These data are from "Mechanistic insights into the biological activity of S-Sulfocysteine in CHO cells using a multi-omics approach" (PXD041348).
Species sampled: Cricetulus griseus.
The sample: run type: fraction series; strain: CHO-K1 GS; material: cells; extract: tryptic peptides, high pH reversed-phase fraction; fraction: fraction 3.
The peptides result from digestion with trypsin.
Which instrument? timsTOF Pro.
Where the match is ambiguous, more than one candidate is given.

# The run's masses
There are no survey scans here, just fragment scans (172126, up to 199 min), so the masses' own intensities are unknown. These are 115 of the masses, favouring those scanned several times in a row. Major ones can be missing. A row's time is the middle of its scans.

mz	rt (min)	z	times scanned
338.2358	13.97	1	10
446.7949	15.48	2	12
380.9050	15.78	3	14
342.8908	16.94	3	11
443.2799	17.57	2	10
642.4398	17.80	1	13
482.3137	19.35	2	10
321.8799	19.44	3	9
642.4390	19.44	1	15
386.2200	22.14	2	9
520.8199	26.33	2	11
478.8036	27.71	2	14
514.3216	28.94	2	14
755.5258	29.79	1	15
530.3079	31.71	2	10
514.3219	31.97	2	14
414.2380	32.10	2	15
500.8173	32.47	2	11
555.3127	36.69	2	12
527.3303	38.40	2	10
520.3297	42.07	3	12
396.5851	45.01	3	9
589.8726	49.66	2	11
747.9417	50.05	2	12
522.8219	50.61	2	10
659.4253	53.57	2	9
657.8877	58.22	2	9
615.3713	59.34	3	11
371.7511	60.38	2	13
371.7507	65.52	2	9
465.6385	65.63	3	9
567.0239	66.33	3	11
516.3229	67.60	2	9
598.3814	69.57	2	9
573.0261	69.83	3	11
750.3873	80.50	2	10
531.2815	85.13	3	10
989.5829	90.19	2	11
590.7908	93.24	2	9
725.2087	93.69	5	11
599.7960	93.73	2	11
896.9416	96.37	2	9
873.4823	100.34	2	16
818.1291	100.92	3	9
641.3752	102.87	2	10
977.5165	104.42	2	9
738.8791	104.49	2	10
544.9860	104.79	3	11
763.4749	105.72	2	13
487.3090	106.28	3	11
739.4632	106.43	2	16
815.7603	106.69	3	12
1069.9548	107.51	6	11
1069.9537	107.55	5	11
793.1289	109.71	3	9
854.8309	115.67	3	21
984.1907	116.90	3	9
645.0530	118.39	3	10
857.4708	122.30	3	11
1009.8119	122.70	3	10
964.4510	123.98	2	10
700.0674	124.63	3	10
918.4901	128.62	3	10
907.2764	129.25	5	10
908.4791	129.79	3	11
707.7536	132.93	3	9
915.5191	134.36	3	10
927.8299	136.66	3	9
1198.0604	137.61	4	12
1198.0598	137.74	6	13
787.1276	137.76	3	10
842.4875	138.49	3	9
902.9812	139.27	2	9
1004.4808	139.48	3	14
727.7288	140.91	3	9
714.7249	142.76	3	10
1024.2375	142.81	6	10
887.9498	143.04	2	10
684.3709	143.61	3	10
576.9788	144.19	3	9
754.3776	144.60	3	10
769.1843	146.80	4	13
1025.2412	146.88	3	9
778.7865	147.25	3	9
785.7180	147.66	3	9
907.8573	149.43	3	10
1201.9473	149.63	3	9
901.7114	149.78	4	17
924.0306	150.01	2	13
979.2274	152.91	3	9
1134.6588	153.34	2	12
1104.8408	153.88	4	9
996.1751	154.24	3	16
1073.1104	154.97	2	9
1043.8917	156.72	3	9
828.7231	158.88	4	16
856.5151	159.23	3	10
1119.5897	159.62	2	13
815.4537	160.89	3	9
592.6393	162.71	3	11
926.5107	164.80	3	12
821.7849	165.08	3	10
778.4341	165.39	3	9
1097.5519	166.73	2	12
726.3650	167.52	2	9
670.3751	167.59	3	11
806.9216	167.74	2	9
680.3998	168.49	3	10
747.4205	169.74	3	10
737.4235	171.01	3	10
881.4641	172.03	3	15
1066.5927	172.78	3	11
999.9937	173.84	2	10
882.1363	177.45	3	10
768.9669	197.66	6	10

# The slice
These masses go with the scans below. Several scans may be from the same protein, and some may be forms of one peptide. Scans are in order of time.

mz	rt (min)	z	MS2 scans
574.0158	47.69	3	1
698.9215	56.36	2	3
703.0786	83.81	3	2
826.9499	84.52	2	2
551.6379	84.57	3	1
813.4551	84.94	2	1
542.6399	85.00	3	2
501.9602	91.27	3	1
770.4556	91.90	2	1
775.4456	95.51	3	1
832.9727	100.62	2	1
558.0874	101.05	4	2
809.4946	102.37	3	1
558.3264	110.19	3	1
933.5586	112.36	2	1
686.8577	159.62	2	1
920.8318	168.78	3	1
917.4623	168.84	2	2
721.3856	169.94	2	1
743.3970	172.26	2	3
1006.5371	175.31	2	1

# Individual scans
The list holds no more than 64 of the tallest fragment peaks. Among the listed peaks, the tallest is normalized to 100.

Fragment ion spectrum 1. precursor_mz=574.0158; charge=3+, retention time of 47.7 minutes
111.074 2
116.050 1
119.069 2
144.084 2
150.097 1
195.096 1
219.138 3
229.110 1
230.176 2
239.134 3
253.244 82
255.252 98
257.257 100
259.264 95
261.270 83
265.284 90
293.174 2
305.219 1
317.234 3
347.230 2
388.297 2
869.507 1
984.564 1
Rank 1: (tmtpro)-TK(tmtpro)ADASSK(tmtpro)
Chance of being right: 60%
Also possible: none close
From: Structural maintenance of chromosomes protein (Smc2, A0A9J7JAN7), if the peptide is right
Fragment ions: none made

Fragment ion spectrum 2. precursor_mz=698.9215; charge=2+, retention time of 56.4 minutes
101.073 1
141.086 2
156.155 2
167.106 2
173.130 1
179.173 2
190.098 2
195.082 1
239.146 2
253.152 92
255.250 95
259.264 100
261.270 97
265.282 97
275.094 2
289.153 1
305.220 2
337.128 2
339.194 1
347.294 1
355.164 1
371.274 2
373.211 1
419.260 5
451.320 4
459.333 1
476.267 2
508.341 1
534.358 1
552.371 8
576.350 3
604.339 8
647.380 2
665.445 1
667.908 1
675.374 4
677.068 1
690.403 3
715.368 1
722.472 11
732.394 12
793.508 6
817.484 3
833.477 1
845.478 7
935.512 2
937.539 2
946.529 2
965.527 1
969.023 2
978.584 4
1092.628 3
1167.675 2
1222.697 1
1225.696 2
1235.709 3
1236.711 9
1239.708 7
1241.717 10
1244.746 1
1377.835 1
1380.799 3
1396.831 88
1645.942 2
Rank 1: (tmtpro)-NGQAGITK(tmtpro)
Chance of being right: 90%
Also possible: none close
From: Structural maintenance of chromosomes protein (Smc2, A0A9J7JAN7)
Fragment ions: b1 at 419.260, y1 at 451.320, y2-H2O at 534.358, y2 at 552.371, a3 at 576.350, b3 at 604.339, a4 at 647.380, y3 at 665.445, b4 at 675.374, precursor-NH3++ at 690.403, b5-NH3 at 715.368, y4 at 722.472, b5 at 732.394, y5 at 793.508, a6 at 817.484, b6 at 845.478, b7 at 946.529, y7 at 978.584, precursor at 1396.831

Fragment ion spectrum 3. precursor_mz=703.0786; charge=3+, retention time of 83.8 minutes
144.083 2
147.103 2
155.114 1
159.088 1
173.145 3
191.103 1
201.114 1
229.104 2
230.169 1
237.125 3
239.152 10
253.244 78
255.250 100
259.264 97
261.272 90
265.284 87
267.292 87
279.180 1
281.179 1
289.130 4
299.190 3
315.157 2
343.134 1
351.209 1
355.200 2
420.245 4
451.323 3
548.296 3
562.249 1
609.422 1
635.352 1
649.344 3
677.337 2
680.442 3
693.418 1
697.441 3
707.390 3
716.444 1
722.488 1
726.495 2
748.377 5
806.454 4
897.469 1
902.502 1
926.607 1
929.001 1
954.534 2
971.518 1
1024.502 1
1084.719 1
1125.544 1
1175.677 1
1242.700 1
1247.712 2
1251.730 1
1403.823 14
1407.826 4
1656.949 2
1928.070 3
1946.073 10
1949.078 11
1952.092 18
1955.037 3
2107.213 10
Rank 1: (tmtpro)-DQEAFETVK(tmtpro)K(tmtpro)
Chance of being right: 90%
Also possible: none close
From: Structural maintenance of chromosomes protein (Smc2, A0A9J7JAN7)
Fragment ions: b1 at 420.245, y1 at 451.323, b2 at 548.296, a3 at 649.344, b3 at 677.337, b4 at 748.377, b6 at 1024.502, b7 at 1125.544

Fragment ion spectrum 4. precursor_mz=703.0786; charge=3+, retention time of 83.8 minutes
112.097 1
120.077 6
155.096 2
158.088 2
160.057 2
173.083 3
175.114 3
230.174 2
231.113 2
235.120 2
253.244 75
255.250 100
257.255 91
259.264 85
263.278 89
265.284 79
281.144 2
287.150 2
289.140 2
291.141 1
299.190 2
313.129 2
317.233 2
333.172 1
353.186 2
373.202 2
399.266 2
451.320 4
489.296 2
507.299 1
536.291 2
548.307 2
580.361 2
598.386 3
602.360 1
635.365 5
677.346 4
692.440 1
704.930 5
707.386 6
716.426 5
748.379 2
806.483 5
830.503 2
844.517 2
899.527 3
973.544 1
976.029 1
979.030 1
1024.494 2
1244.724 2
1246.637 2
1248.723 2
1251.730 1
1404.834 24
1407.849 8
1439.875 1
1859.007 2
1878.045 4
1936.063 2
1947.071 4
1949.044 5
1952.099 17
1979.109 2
The same precursor as scan 3 and at about the same time. Recurring here: scan 3's b2, b3, b4, b6 and y1.
Rank 1: (tmtpro)-DQEAFETVK(tmtpro)K(tmtpro)
Chance of being right: 90%
Also possible: none close
From: Structural maintenance of chromosomes protein (Smc2, A0A9J7JAN7)
Fragment ions: y1 at 451.320, b2 at 548.307, y5-NH3++ at 598.386, b3 at 677.346, b4 at 748.379, b6 at 1024.494

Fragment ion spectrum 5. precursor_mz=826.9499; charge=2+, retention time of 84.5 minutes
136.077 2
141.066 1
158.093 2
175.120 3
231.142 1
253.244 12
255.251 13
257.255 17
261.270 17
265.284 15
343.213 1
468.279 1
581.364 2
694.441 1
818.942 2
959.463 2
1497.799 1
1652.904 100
Rank 1: (tmtpro)-YLINGVNANNTR
Chance of being right: 90%
Also possible: none close
From: Structural maintenance of chromosomes protein (Smc2, A0A9J7JAN7)
Fragment ions: immonium Y at 136.077, y1-NH3 at 158.093, y1 at 175.120, b1 at 468.279, b2 at 581.364, b3 at 694.441, y9 at 959.463, precursor at 1652.904

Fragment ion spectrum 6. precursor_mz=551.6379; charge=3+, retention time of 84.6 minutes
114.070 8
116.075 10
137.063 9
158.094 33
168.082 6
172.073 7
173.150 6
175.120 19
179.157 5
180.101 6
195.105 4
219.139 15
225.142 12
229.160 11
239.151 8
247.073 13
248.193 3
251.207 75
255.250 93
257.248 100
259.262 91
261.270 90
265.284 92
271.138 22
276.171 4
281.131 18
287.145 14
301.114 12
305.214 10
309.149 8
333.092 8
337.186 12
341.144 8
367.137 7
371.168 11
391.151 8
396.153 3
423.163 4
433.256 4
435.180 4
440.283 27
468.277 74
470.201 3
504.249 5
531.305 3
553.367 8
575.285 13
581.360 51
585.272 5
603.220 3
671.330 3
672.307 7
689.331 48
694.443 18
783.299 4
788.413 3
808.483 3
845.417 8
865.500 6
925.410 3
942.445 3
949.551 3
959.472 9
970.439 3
The same neutral mass as scan 5, in a different charge state and at about the same time. The peaks in common include that scan's b1, b2, b3, y1 and y9.
Rank 1: (tmtpro)-YLINGVNANNTR
Chance of being right: 99%
Also possible: none close
From: Structural maintenance of chromosomes protein (Smc2, A0A9J7JAN7)
Fragment ions: y1-NH3 at 158.094, y1 at 175.120, NGV internal at 271.138, y2 at 276.171, cleaved tag at 305.214, a1 at 440.283, b1 at 468.277, y4 at 504.249, a2 at 553.367, y5 at 575.285, b2 at 581.360, y6-H2O at 671.330, y6-NH3 at 672.307, y6 at 689.331, b3 at 694.443, y7 at 788.413, b4 at 808.483, y8 at 845.417, b5 at 865.500, y9-NH3 at 942.445, y9 at 959.472

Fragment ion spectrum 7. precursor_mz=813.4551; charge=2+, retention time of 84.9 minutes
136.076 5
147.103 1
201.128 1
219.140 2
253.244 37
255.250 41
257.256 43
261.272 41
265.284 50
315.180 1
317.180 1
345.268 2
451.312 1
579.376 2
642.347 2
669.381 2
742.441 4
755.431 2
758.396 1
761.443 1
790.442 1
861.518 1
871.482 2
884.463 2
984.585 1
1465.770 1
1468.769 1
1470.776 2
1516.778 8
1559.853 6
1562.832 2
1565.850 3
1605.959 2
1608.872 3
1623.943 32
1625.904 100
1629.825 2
Rank 1: (tmtpro)-SSYLEYQK(tmtpro)
Chance of being right: 90%
Also possible: none close
From: Structural maintenance of chromosomes protein (Smc2, A0A9J7JAN7)
Fragment ions: immonium Y at 136.076, y1 at 451.312, y2 at 579.376, b3 at 642.347, y3 at 742.441, b4 at 755.431, y4 at 871.482, b5 at 884.463, y5 at 984.585, precursor at 1625.904

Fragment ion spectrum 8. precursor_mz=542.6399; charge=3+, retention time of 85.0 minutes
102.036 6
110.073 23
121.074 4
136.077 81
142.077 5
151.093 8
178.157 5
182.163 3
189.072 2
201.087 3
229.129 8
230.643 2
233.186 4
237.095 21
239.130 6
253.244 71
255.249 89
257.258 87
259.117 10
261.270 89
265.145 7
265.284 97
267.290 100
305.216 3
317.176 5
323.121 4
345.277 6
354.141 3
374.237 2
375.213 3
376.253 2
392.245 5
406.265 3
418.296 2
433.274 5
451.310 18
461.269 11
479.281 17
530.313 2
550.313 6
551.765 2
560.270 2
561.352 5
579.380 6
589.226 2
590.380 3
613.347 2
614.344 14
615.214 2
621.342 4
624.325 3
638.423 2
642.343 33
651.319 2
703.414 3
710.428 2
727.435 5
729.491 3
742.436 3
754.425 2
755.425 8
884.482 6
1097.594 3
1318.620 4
The same neutral mass as scan 7, in a different charge state and at about the same time. The peaks in common include scan 7's b3, b4, b5, y2 and y3.
Rank 1: (tmtpro)-SSYLEYQK(tmtpro)
Chance of being right: 99%
Also possible: none close
From: Structural maintenance of chromosomes protein (Smc2, A0A9J7JAN7)
Fragment ions: immonium Y at 136.077, cleaved tag at 305.216, b1 at 392.245, b2-H2O at 461.269, b2 at 479.281, y2 at 579.380, a3 at 614.344, b3-H2O at 624.325, b3 at 642.343, a4 at 727.435, y3 at 742.436, b4 at 755.425, b5 at 884.482

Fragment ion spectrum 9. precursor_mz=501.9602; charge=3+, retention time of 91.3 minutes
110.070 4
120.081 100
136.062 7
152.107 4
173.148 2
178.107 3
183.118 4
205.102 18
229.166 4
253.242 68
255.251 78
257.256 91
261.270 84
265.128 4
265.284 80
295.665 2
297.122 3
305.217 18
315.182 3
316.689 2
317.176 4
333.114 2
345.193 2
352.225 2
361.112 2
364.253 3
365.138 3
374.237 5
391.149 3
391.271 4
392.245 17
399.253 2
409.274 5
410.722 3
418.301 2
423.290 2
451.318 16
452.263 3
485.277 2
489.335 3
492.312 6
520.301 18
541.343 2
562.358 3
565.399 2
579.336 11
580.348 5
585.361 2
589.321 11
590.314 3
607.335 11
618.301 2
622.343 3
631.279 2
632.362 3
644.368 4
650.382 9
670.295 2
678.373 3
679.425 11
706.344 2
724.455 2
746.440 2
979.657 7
Rank 1: (tmtpro)-SQSAFDLK(tmtpro)
Chance of being right: 98%
Also possible: none close
From: Structural maintenance of chromosomes protein (Smc2, A0A9J7JAN7)
Fragment ions: immonium F at 120.081, a1 at 364.253, b1 at 392.245, y1 at 451.318, a2 at 492.312, b2 at 520.301, a3 at 579.336, b3-H2O at 589.321, b3-NH3 at 590.314, b3 at 607.335, b4 at 678.373, y3 at 679.425

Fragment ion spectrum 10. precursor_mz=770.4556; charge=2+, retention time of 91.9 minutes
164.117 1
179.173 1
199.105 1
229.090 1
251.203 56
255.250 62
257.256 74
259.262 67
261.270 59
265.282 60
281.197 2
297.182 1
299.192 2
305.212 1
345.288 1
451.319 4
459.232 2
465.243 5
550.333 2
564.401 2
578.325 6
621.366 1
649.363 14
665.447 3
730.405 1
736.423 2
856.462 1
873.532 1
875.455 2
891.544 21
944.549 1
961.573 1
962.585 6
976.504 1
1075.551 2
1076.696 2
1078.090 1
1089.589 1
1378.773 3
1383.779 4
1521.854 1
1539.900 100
Rank 1: (tmtpro)-C(cam)IAPETLK(tmtpro)
Chance of being right: 90%
Also possible: none close
From: Structural maintenance of chromosomes protein (Smc2, A0A9J7JAN7)
Fragment ions: cleaved tag at 305.212, y1 at 451.319, b1 at 465.243, a2 at 550.333, y2 at 564.401, b2 at 578.325, a3 at 621.366, b3 at 649.363, y3 at 665.447, y5-H2O at 873.532, b5 at 875.455, y5 at 891.544, y6 at 962.585, b6 at 976.504, b7 at 1089.589, precursor at 1539.900

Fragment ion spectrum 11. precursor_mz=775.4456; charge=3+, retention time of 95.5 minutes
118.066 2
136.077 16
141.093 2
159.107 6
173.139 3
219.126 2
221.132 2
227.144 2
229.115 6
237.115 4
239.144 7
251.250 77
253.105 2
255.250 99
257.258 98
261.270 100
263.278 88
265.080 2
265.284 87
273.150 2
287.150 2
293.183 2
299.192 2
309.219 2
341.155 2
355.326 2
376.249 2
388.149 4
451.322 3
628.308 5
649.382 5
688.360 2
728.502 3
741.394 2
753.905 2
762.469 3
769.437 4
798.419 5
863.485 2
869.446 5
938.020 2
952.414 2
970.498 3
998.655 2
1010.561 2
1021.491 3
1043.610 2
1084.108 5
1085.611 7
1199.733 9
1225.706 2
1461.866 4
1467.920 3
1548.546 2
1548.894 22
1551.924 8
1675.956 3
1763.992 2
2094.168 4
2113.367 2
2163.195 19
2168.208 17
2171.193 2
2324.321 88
Rank 1: (tmtpro)-ASVSITFDNSDK(tmtpro)K(tmtpro)
Chance of being right: 90%
Also possible: none close
From: Structural maintenance of chromosomes protein (Smc2, A0A9J7JAN7)
Fragment ions: b1 at 376.249, y1 at 451.322, b4 at 649.382, b5 at 762.469, precursor-H2O+++ at 769.437, y3 at 998.655, y5 at 1199.733, y9 at 1675.956, precursor at 2324.321

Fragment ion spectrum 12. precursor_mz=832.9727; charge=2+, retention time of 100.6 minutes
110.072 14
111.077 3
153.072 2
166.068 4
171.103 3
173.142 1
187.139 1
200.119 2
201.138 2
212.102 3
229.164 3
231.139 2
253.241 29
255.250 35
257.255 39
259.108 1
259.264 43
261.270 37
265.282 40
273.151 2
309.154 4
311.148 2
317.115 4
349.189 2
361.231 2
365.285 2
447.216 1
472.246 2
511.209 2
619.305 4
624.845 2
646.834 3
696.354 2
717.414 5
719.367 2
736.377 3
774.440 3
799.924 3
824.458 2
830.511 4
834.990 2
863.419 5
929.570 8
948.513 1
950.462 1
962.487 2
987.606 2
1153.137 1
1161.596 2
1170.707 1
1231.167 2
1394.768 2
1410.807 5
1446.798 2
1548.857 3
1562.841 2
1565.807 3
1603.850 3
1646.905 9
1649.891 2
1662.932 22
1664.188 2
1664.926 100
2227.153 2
Rank 1: (tmtpro)-VAQNLVGPNNVHV
Chance of being right: 40%
Also possible: none close
From: Structural maintenance of chromosomes protein (Smc2, A0A9J7JAN7), if the peptide is right
Fragment ions: immonium H at 110.072, immonium H isotope at 111.077, b4 at 717.414, y7 at 736.377, b12++ at 774.440, precursor-NH3++ at 824.458, b5 at 830.511, b6 at 929.570, y9 at 948.513, b11 at 1410.807

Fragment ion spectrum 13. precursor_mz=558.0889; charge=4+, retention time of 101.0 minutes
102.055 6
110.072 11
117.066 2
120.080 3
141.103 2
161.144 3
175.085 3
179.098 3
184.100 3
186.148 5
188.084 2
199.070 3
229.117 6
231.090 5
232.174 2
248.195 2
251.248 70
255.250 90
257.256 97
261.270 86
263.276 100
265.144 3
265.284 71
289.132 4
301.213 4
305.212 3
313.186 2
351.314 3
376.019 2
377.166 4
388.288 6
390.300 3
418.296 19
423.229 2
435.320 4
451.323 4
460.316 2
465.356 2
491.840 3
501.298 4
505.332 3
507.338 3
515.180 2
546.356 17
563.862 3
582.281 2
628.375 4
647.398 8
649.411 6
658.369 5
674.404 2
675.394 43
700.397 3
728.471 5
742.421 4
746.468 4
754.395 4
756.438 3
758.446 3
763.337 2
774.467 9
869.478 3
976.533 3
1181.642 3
Rank 1: (tmtpro)-LQEVLSENEK(tmtpro)K(tmtpro)
Chance of being right: 90%
Also possible: none close
From: Structural maintenance of chromosomes protein (Smc2, A0A9J7JAN7)
Fragment ions: immonium E at 102.055, cleaved tag at 305.212, a1 at 390.300, b1 at 418.296, y1 at 451.323, b2 at 546.356, y4++ at 563.862, y5++ at 628.375, a3 at 647.398, b3-NH3 at 658.369, b3 at 675.394, a4 at 746.468, b4 at 774.467

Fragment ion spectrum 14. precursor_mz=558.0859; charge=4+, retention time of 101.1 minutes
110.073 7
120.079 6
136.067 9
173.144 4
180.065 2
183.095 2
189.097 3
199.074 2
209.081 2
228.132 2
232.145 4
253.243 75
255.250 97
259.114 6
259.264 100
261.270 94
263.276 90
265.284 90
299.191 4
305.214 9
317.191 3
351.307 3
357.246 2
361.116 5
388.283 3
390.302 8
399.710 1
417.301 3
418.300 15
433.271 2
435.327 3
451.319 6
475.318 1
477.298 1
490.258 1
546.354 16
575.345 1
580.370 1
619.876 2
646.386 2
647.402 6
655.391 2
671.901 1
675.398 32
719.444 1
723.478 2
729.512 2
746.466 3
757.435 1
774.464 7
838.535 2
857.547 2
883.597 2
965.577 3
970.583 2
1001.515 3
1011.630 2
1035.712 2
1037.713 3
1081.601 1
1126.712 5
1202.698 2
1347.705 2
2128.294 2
Same precursor as scan 13 and at about the same time. The peaks in common include that scan's b1, b2, b3, b4 and y1.
Rank 1: (tmtpro)-LQEVLSENEK(tmtpro)K(tmtpro)
Chance of being right: 90%
Also possible: none close
From: Structural maintenance of chromosomes protein (Smc2, A0A9J7JAN7)
Fragment ions: cleaved tag at 305.214, a1 at 390.302, b1 at 418.300, y1 at 451.319, b2 at 546.354, y5-NH3++ at 619.876, a3 at 647.402, y6++ at 671.901, b3 at 675.398, y7-H2O++ at 719.444, b4-NH3 at 757.435, b4 at 774.464, y4 at 1126.712

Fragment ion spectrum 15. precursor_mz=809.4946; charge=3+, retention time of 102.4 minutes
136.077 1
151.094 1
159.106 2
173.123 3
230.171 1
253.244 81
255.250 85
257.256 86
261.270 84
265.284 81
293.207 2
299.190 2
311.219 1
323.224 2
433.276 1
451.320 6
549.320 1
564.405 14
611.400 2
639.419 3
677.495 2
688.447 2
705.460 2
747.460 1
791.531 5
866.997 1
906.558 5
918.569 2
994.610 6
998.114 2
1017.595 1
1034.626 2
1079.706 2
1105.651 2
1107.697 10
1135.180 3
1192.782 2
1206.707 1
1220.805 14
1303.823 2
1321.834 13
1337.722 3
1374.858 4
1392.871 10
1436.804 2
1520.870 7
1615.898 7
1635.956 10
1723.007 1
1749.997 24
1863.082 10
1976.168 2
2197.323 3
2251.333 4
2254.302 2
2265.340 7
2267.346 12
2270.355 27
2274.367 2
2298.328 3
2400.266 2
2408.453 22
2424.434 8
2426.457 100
Rank 1: (tmtpro)-QK(tmtpro)EIITAQDNIIK(tmtpro)
Chance of being right: 99%
Also possible: none close
From: Structural maintenance of chromosomes protein (Smc2, A0A9J7JAN7)
Fragment ions: b1 at 433.276, y1 at 451.320, y2 at 564.405, y3 at 677.495, y4 at 791.531, b10-NH3++ at 866.997, y5 at 906.558, b3 at 994.610, y6-NH3 at 1017.595, y6 at 1034.626, a4 at 1079.706, y7 at 1105.651, b4 at 1107.697, y8 at 1206.707, b6-H2O at 1303.823, b6 at 1321.834, b7-H2O at 1374.858, b7 at 1392.871, b9 at 1635.956, b10 at 1749.997, b11 at 1863.082, b12 at 1976.168

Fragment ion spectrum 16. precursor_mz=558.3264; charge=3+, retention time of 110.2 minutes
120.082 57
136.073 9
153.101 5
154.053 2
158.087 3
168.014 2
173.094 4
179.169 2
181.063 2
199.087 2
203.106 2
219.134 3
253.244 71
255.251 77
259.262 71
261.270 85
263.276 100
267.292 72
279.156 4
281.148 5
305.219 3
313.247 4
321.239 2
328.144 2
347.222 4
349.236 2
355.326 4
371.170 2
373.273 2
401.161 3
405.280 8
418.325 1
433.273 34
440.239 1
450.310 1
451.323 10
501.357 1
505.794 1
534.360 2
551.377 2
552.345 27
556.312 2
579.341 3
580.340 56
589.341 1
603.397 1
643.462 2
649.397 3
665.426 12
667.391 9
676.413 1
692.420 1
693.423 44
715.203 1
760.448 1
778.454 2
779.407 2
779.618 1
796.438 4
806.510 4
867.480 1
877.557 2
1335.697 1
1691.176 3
Rank 1: (tmtpro)-QFLLAEDTK(tmtpro)
Chance of being right: 99%
Also possible: none close
From: Structural maintenance of chromosomes protein (Smc2, A0A9J7JAN7)
Fragment ions: immonium F at 120.082, a1 at 405.280, b1 at 433.273, y1 at 451.323, y2-H2O at 534.360, a2 at 552.345, b2 at 580.340, y3-H2O at 649.397, a3 at 665.426, y3 at 667.391, b3 at 693.423, y4-NH3 at 779.407, y4 at 796.438, b4 at 806.510, y5 at 867.480, b5 at 877.557

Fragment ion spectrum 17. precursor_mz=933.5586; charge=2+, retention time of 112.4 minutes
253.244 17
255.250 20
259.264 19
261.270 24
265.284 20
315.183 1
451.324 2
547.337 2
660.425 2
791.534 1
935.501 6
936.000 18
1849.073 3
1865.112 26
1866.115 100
Relative to scan 15, the neutral mass is about 560.36 Da lighter. Recurring here: that scan's y1 and y4. Shifted by that mass: that scan's b4 to 547.337 (b2 here).
Rank 1: (tmtpro)-EIITAQDNIIK(tmtpro)
Chance of being right: 90%
Also possible: none close
From: Structural maintenance of chromosomes protein (Smc2, A0A9J7JAN7)
Fragment ions: y1 at 451.324, b2 at 547.337, b3 at 660.425, y4 at 791.534, precursor at 1866.115

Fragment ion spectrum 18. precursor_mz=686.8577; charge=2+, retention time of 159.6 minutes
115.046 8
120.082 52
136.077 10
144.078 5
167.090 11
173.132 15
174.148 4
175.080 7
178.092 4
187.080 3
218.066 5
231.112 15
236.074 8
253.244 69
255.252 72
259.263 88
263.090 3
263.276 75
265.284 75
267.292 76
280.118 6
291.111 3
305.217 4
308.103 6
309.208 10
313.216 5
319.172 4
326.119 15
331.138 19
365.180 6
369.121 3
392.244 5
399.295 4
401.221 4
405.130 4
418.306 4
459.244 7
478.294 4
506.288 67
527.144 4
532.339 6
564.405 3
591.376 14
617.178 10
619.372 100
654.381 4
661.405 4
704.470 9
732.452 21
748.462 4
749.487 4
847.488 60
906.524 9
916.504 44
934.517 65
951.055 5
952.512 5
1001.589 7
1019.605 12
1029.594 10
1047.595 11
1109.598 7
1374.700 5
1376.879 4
Rank 1: (tmtpro)-SNILDSIC(cam)F
Chance of being right: 99%
Also possible: none close
From: Structural maintenance of chromosomes protein (Smc2, A0A9J7JAN7)
Fragment ions: immonium F at 120.082, y2-H2O at 308.103, y2 at 326.119, b1 at 392.244, a2 at 478.294, b2 at 506.288, a3 at 591.376, b3 at 619.372, b4 at 732.452, b5 at 847.488, a6 at 906.524, b6-H2O at 916.504, b6 at 934.517, a7 at 1019.605, b7-H2O at 1029.594, b7 at 1047.595

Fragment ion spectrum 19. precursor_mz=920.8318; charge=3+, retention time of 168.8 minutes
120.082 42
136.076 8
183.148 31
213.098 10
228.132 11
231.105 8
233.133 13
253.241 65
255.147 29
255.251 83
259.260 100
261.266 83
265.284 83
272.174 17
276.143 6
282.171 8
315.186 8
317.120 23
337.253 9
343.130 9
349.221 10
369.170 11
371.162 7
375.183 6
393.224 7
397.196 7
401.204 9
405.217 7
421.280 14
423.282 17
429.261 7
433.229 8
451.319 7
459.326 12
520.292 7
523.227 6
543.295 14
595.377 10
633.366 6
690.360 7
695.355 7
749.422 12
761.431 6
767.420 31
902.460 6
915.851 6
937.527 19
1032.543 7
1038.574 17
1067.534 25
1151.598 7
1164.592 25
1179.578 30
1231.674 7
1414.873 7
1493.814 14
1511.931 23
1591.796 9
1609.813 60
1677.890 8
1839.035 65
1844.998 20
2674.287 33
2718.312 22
Rank 1: (tmtpro)-TEVNGFDPLFNAITGLN(deam)GSGK(tmtpro)
Chance of being right: 85%
Also possible: none close
From: Structural maintenance of chromosomes protein (Smc2, A0A9J7JAN7)
Fragment ions: immonium F at 120.082, y1 at 451.319, y3 at 595.377, y5 at 767.420, y7 at 937.527, y8 at 1038.574, b7 at 1067.534, b8 at 1164.592, b12-H2O at 1591.796, b12 at 1609.813

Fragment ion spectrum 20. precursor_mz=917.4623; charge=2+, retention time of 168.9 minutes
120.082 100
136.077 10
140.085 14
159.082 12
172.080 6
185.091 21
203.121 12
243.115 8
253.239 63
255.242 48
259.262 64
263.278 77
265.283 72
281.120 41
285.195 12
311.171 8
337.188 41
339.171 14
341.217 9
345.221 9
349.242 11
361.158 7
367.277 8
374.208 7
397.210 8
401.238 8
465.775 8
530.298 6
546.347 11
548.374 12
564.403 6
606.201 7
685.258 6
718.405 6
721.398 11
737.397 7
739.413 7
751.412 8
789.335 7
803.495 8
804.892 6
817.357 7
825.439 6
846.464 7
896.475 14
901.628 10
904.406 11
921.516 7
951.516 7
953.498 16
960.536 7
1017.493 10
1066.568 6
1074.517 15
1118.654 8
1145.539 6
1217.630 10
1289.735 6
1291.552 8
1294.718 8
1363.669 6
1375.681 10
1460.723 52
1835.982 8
Rank 1: (ac)-ALFPAFAGLSEASGGGPSR
Chance of being right: 90%
Also possible: none close
From: Nuclear exosome regulator NRDE2 (A0A8C2MAL4)
Fragment ions: immonium F at 120.082, b3 at 374.208, y10 at 904.406, y11 at 1017.493, y12 at 1074.517, y13 at 1145.539, b12 at 1217.630, y15 at 1363.669, y16 at 1460.723

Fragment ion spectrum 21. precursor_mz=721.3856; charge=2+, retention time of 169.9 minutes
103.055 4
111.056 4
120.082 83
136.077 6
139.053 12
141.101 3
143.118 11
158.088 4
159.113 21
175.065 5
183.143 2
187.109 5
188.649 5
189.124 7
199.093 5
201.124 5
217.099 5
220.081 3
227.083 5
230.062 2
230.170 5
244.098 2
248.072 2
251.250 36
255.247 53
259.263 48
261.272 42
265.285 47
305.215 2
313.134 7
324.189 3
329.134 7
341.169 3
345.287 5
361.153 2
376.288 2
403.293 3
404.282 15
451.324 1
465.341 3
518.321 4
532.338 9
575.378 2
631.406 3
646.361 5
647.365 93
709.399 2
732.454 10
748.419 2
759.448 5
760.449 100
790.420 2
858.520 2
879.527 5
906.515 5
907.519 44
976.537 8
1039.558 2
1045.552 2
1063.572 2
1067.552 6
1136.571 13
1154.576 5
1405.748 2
Rank 1: (tmtpro)-VQDLFC(cam)SVGL
Chance of being right: 99%
Also possible: none close
From: Structural maintenance of chromosomes protein (Smc2, A0A9J7JAN7)
Fragment ions: immonium F at 120.082, SV-CO internal at 159.113, SV internal at 187.109, y2 at 189.124, cleaved tag at 305.215, a1 at 376.288, b1 at 404.282, b2 at 532.338, b3 at 647.365, a4 at 732.454, b4 at 760.449, a5 at 879.527, b5 at 907.519, a6 at 1039.558, b6 at 1067.552, b7-H2O at 1136.571, b7 at 1154.576

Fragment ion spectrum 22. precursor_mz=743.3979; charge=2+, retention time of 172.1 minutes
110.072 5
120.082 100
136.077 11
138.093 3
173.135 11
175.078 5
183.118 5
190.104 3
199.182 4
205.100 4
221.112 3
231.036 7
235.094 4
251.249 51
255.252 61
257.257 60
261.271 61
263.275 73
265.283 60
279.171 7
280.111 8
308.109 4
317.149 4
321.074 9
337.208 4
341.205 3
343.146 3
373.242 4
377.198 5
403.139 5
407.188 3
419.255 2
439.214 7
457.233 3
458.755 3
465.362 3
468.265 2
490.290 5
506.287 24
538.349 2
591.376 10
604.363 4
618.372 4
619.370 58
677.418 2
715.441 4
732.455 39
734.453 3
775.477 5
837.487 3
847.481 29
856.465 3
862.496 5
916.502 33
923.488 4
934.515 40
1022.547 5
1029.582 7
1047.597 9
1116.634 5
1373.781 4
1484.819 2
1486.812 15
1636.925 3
Relative to scan 18, this peptide measures about 113.08 Da heavier. Shared peaks include that scan's b2, b3, b4, b5, b6 and b7.
Rank 1: (tmtpro)-SNILDSIC(cam)FL
Chance of being right: 99%
Also possible: none close
From: Structural maintenance of chromosomes protein (Smc2, A0A9J7JAN7)
Fragment ions: immonium F at 120.082, y2 at 279.171, b2 at 506.287, a3 at 591.376, b3 at 619.370, b4 at 732.455, b5 at 847.481, b6-H2O at 916.502, b6 at 934.515, b7-H2O at 1029.582, b7 at 1047.597

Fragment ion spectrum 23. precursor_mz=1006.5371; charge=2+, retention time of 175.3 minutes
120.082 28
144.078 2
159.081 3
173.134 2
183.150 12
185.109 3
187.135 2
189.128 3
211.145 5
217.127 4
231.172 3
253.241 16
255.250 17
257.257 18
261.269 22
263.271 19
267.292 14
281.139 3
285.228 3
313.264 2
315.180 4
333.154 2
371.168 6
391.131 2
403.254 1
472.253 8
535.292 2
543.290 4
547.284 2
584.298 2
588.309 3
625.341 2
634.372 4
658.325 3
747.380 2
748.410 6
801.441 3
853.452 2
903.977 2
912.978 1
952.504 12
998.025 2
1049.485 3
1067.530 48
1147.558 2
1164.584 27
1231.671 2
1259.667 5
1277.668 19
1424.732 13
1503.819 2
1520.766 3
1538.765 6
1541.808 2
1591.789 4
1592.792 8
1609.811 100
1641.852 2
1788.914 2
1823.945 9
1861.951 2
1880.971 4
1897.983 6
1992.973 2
Compared with scan 19, the neutral mass is about 748.41 Da lighter. Recurring here: that scan's b7, b8 and b12.
Rank 1: (tmtpro)-TEVNGFDPLFNAITGL
Chance of being right: 99%
Also possible: none close
From: Structural maintenance of chromosomes protein (Smc2, A0A9J7JAN7)
Fragment ions: immonium F at 120.082, PL-CO internal at 183.150, PL internal at 211.145, FNA internal at 333.154, y4 at 403.254, PLFN internal at 472.253, PLFNA internal at 543.290, b3 at 634.372, b4 at 748.410, b6 at 952.504, precursor-NH3++ at 998.025, b7 at 1067.530, b8-NH3 at 1147.558, b8 at 1164.584, b9-H2O at 1259.667, b9 at 1277.668, b10 at 1424.732, b11-H2O at 1520.766, b11 at 1538.765, b12-NH3 at 1592.792, b12 at 1609.811, b14 at 1823.945, b15 at 1880.971

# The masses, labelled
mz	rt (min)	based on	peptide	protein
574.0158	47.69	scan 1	(tmtpro)-TK(tmtpro)ADASSK(tmtpro) (uncertain)	Smc2, if the peptide is right
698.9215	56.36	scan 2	(tmtpro)-NGQAGITK(tmtpro)	Smc2
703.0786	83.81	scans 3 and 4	(tmtpro)-DQEAFETVK(tmtpro)K(tmtpro)	Smc2
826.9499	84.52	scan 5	(tmtpro)-YLINGVNANNTR	Smc2
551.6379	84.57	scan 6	(tmtpro)-YLINGVNANNTR	Smc2
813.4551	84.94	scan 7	(tmtpro)-SSYLEYQK(tmtpro)	Smc2
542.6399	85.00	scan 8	(tmtpro)-SSYLEYQK(tmtpro)	Smc2
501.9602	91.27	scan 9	(tmtpro)-SQSAFDLK(tmtpro)	Smc2
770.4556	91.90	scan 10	(tmtpro)-C(cam)IAPETLK(tmtpro)	Smc2
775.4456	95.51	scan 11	(tmtpro)-ASVSITFDNSDK(tmtpro)K(tmtpro)	Smc2
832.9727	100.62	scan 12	(tmtpro)-VAQNLVGPNNVHV (only a guess)	Smc2, if the peptide is right
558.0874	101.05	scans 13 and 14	(tmtpro)-LQEVLSENEK(tmtpro)K(tmtpro)	Smc2
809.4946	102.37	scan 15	(tmtpro)-QK(tmtpro)EIITAQDNIIK(tmtpro)	Smc2
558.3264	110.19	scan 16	(tmtpro)-QFLLAEDTK(tmtpro)	Smc2
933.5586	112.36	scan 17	(tmtpro)-EIITAQDNIIK(tmtpro)	Smc2
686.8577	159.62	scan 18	(tmtpro)-SNILDSIC(cam)F	Smc2
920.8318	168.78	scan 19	(tmtpro)-TEVNGFDPLFNAITGLN(deam)GSGK(tmtpro)	Smc2
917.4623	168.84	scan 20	(ac)-ALFPAFAGLSEASGGGPSR	Nuclear exosome regulator NRDE2 (A0A8C2MAL4)
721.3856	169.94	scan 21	(tmtpro)-VQDLFC(cam)SVGL	Smc2
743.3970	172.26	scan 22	(tmtpro)-SNILDSIC(cam)FL	Smc2
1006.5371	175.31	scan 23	(tmtpro)-TEVNGFDPLFNAITGL	Smc2

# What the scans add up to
- Scans 2, 3, 4, 5, 6, 7, 8, 9, 10, 11, 13, 14, 15, 16, 17, 18, 19, 21, 22 and 23: 16 peptides of Structural maintenance of chromosomes protein (Smc2, A0A9J7JAN7). These scans cover residues 18-48, 69-89, 115-136, 215-222, 238-246, 263-273, 313-320, 447-456, 585-592 and 878-890 of its 1191 residues. Scans 1 and 12 may belong here too.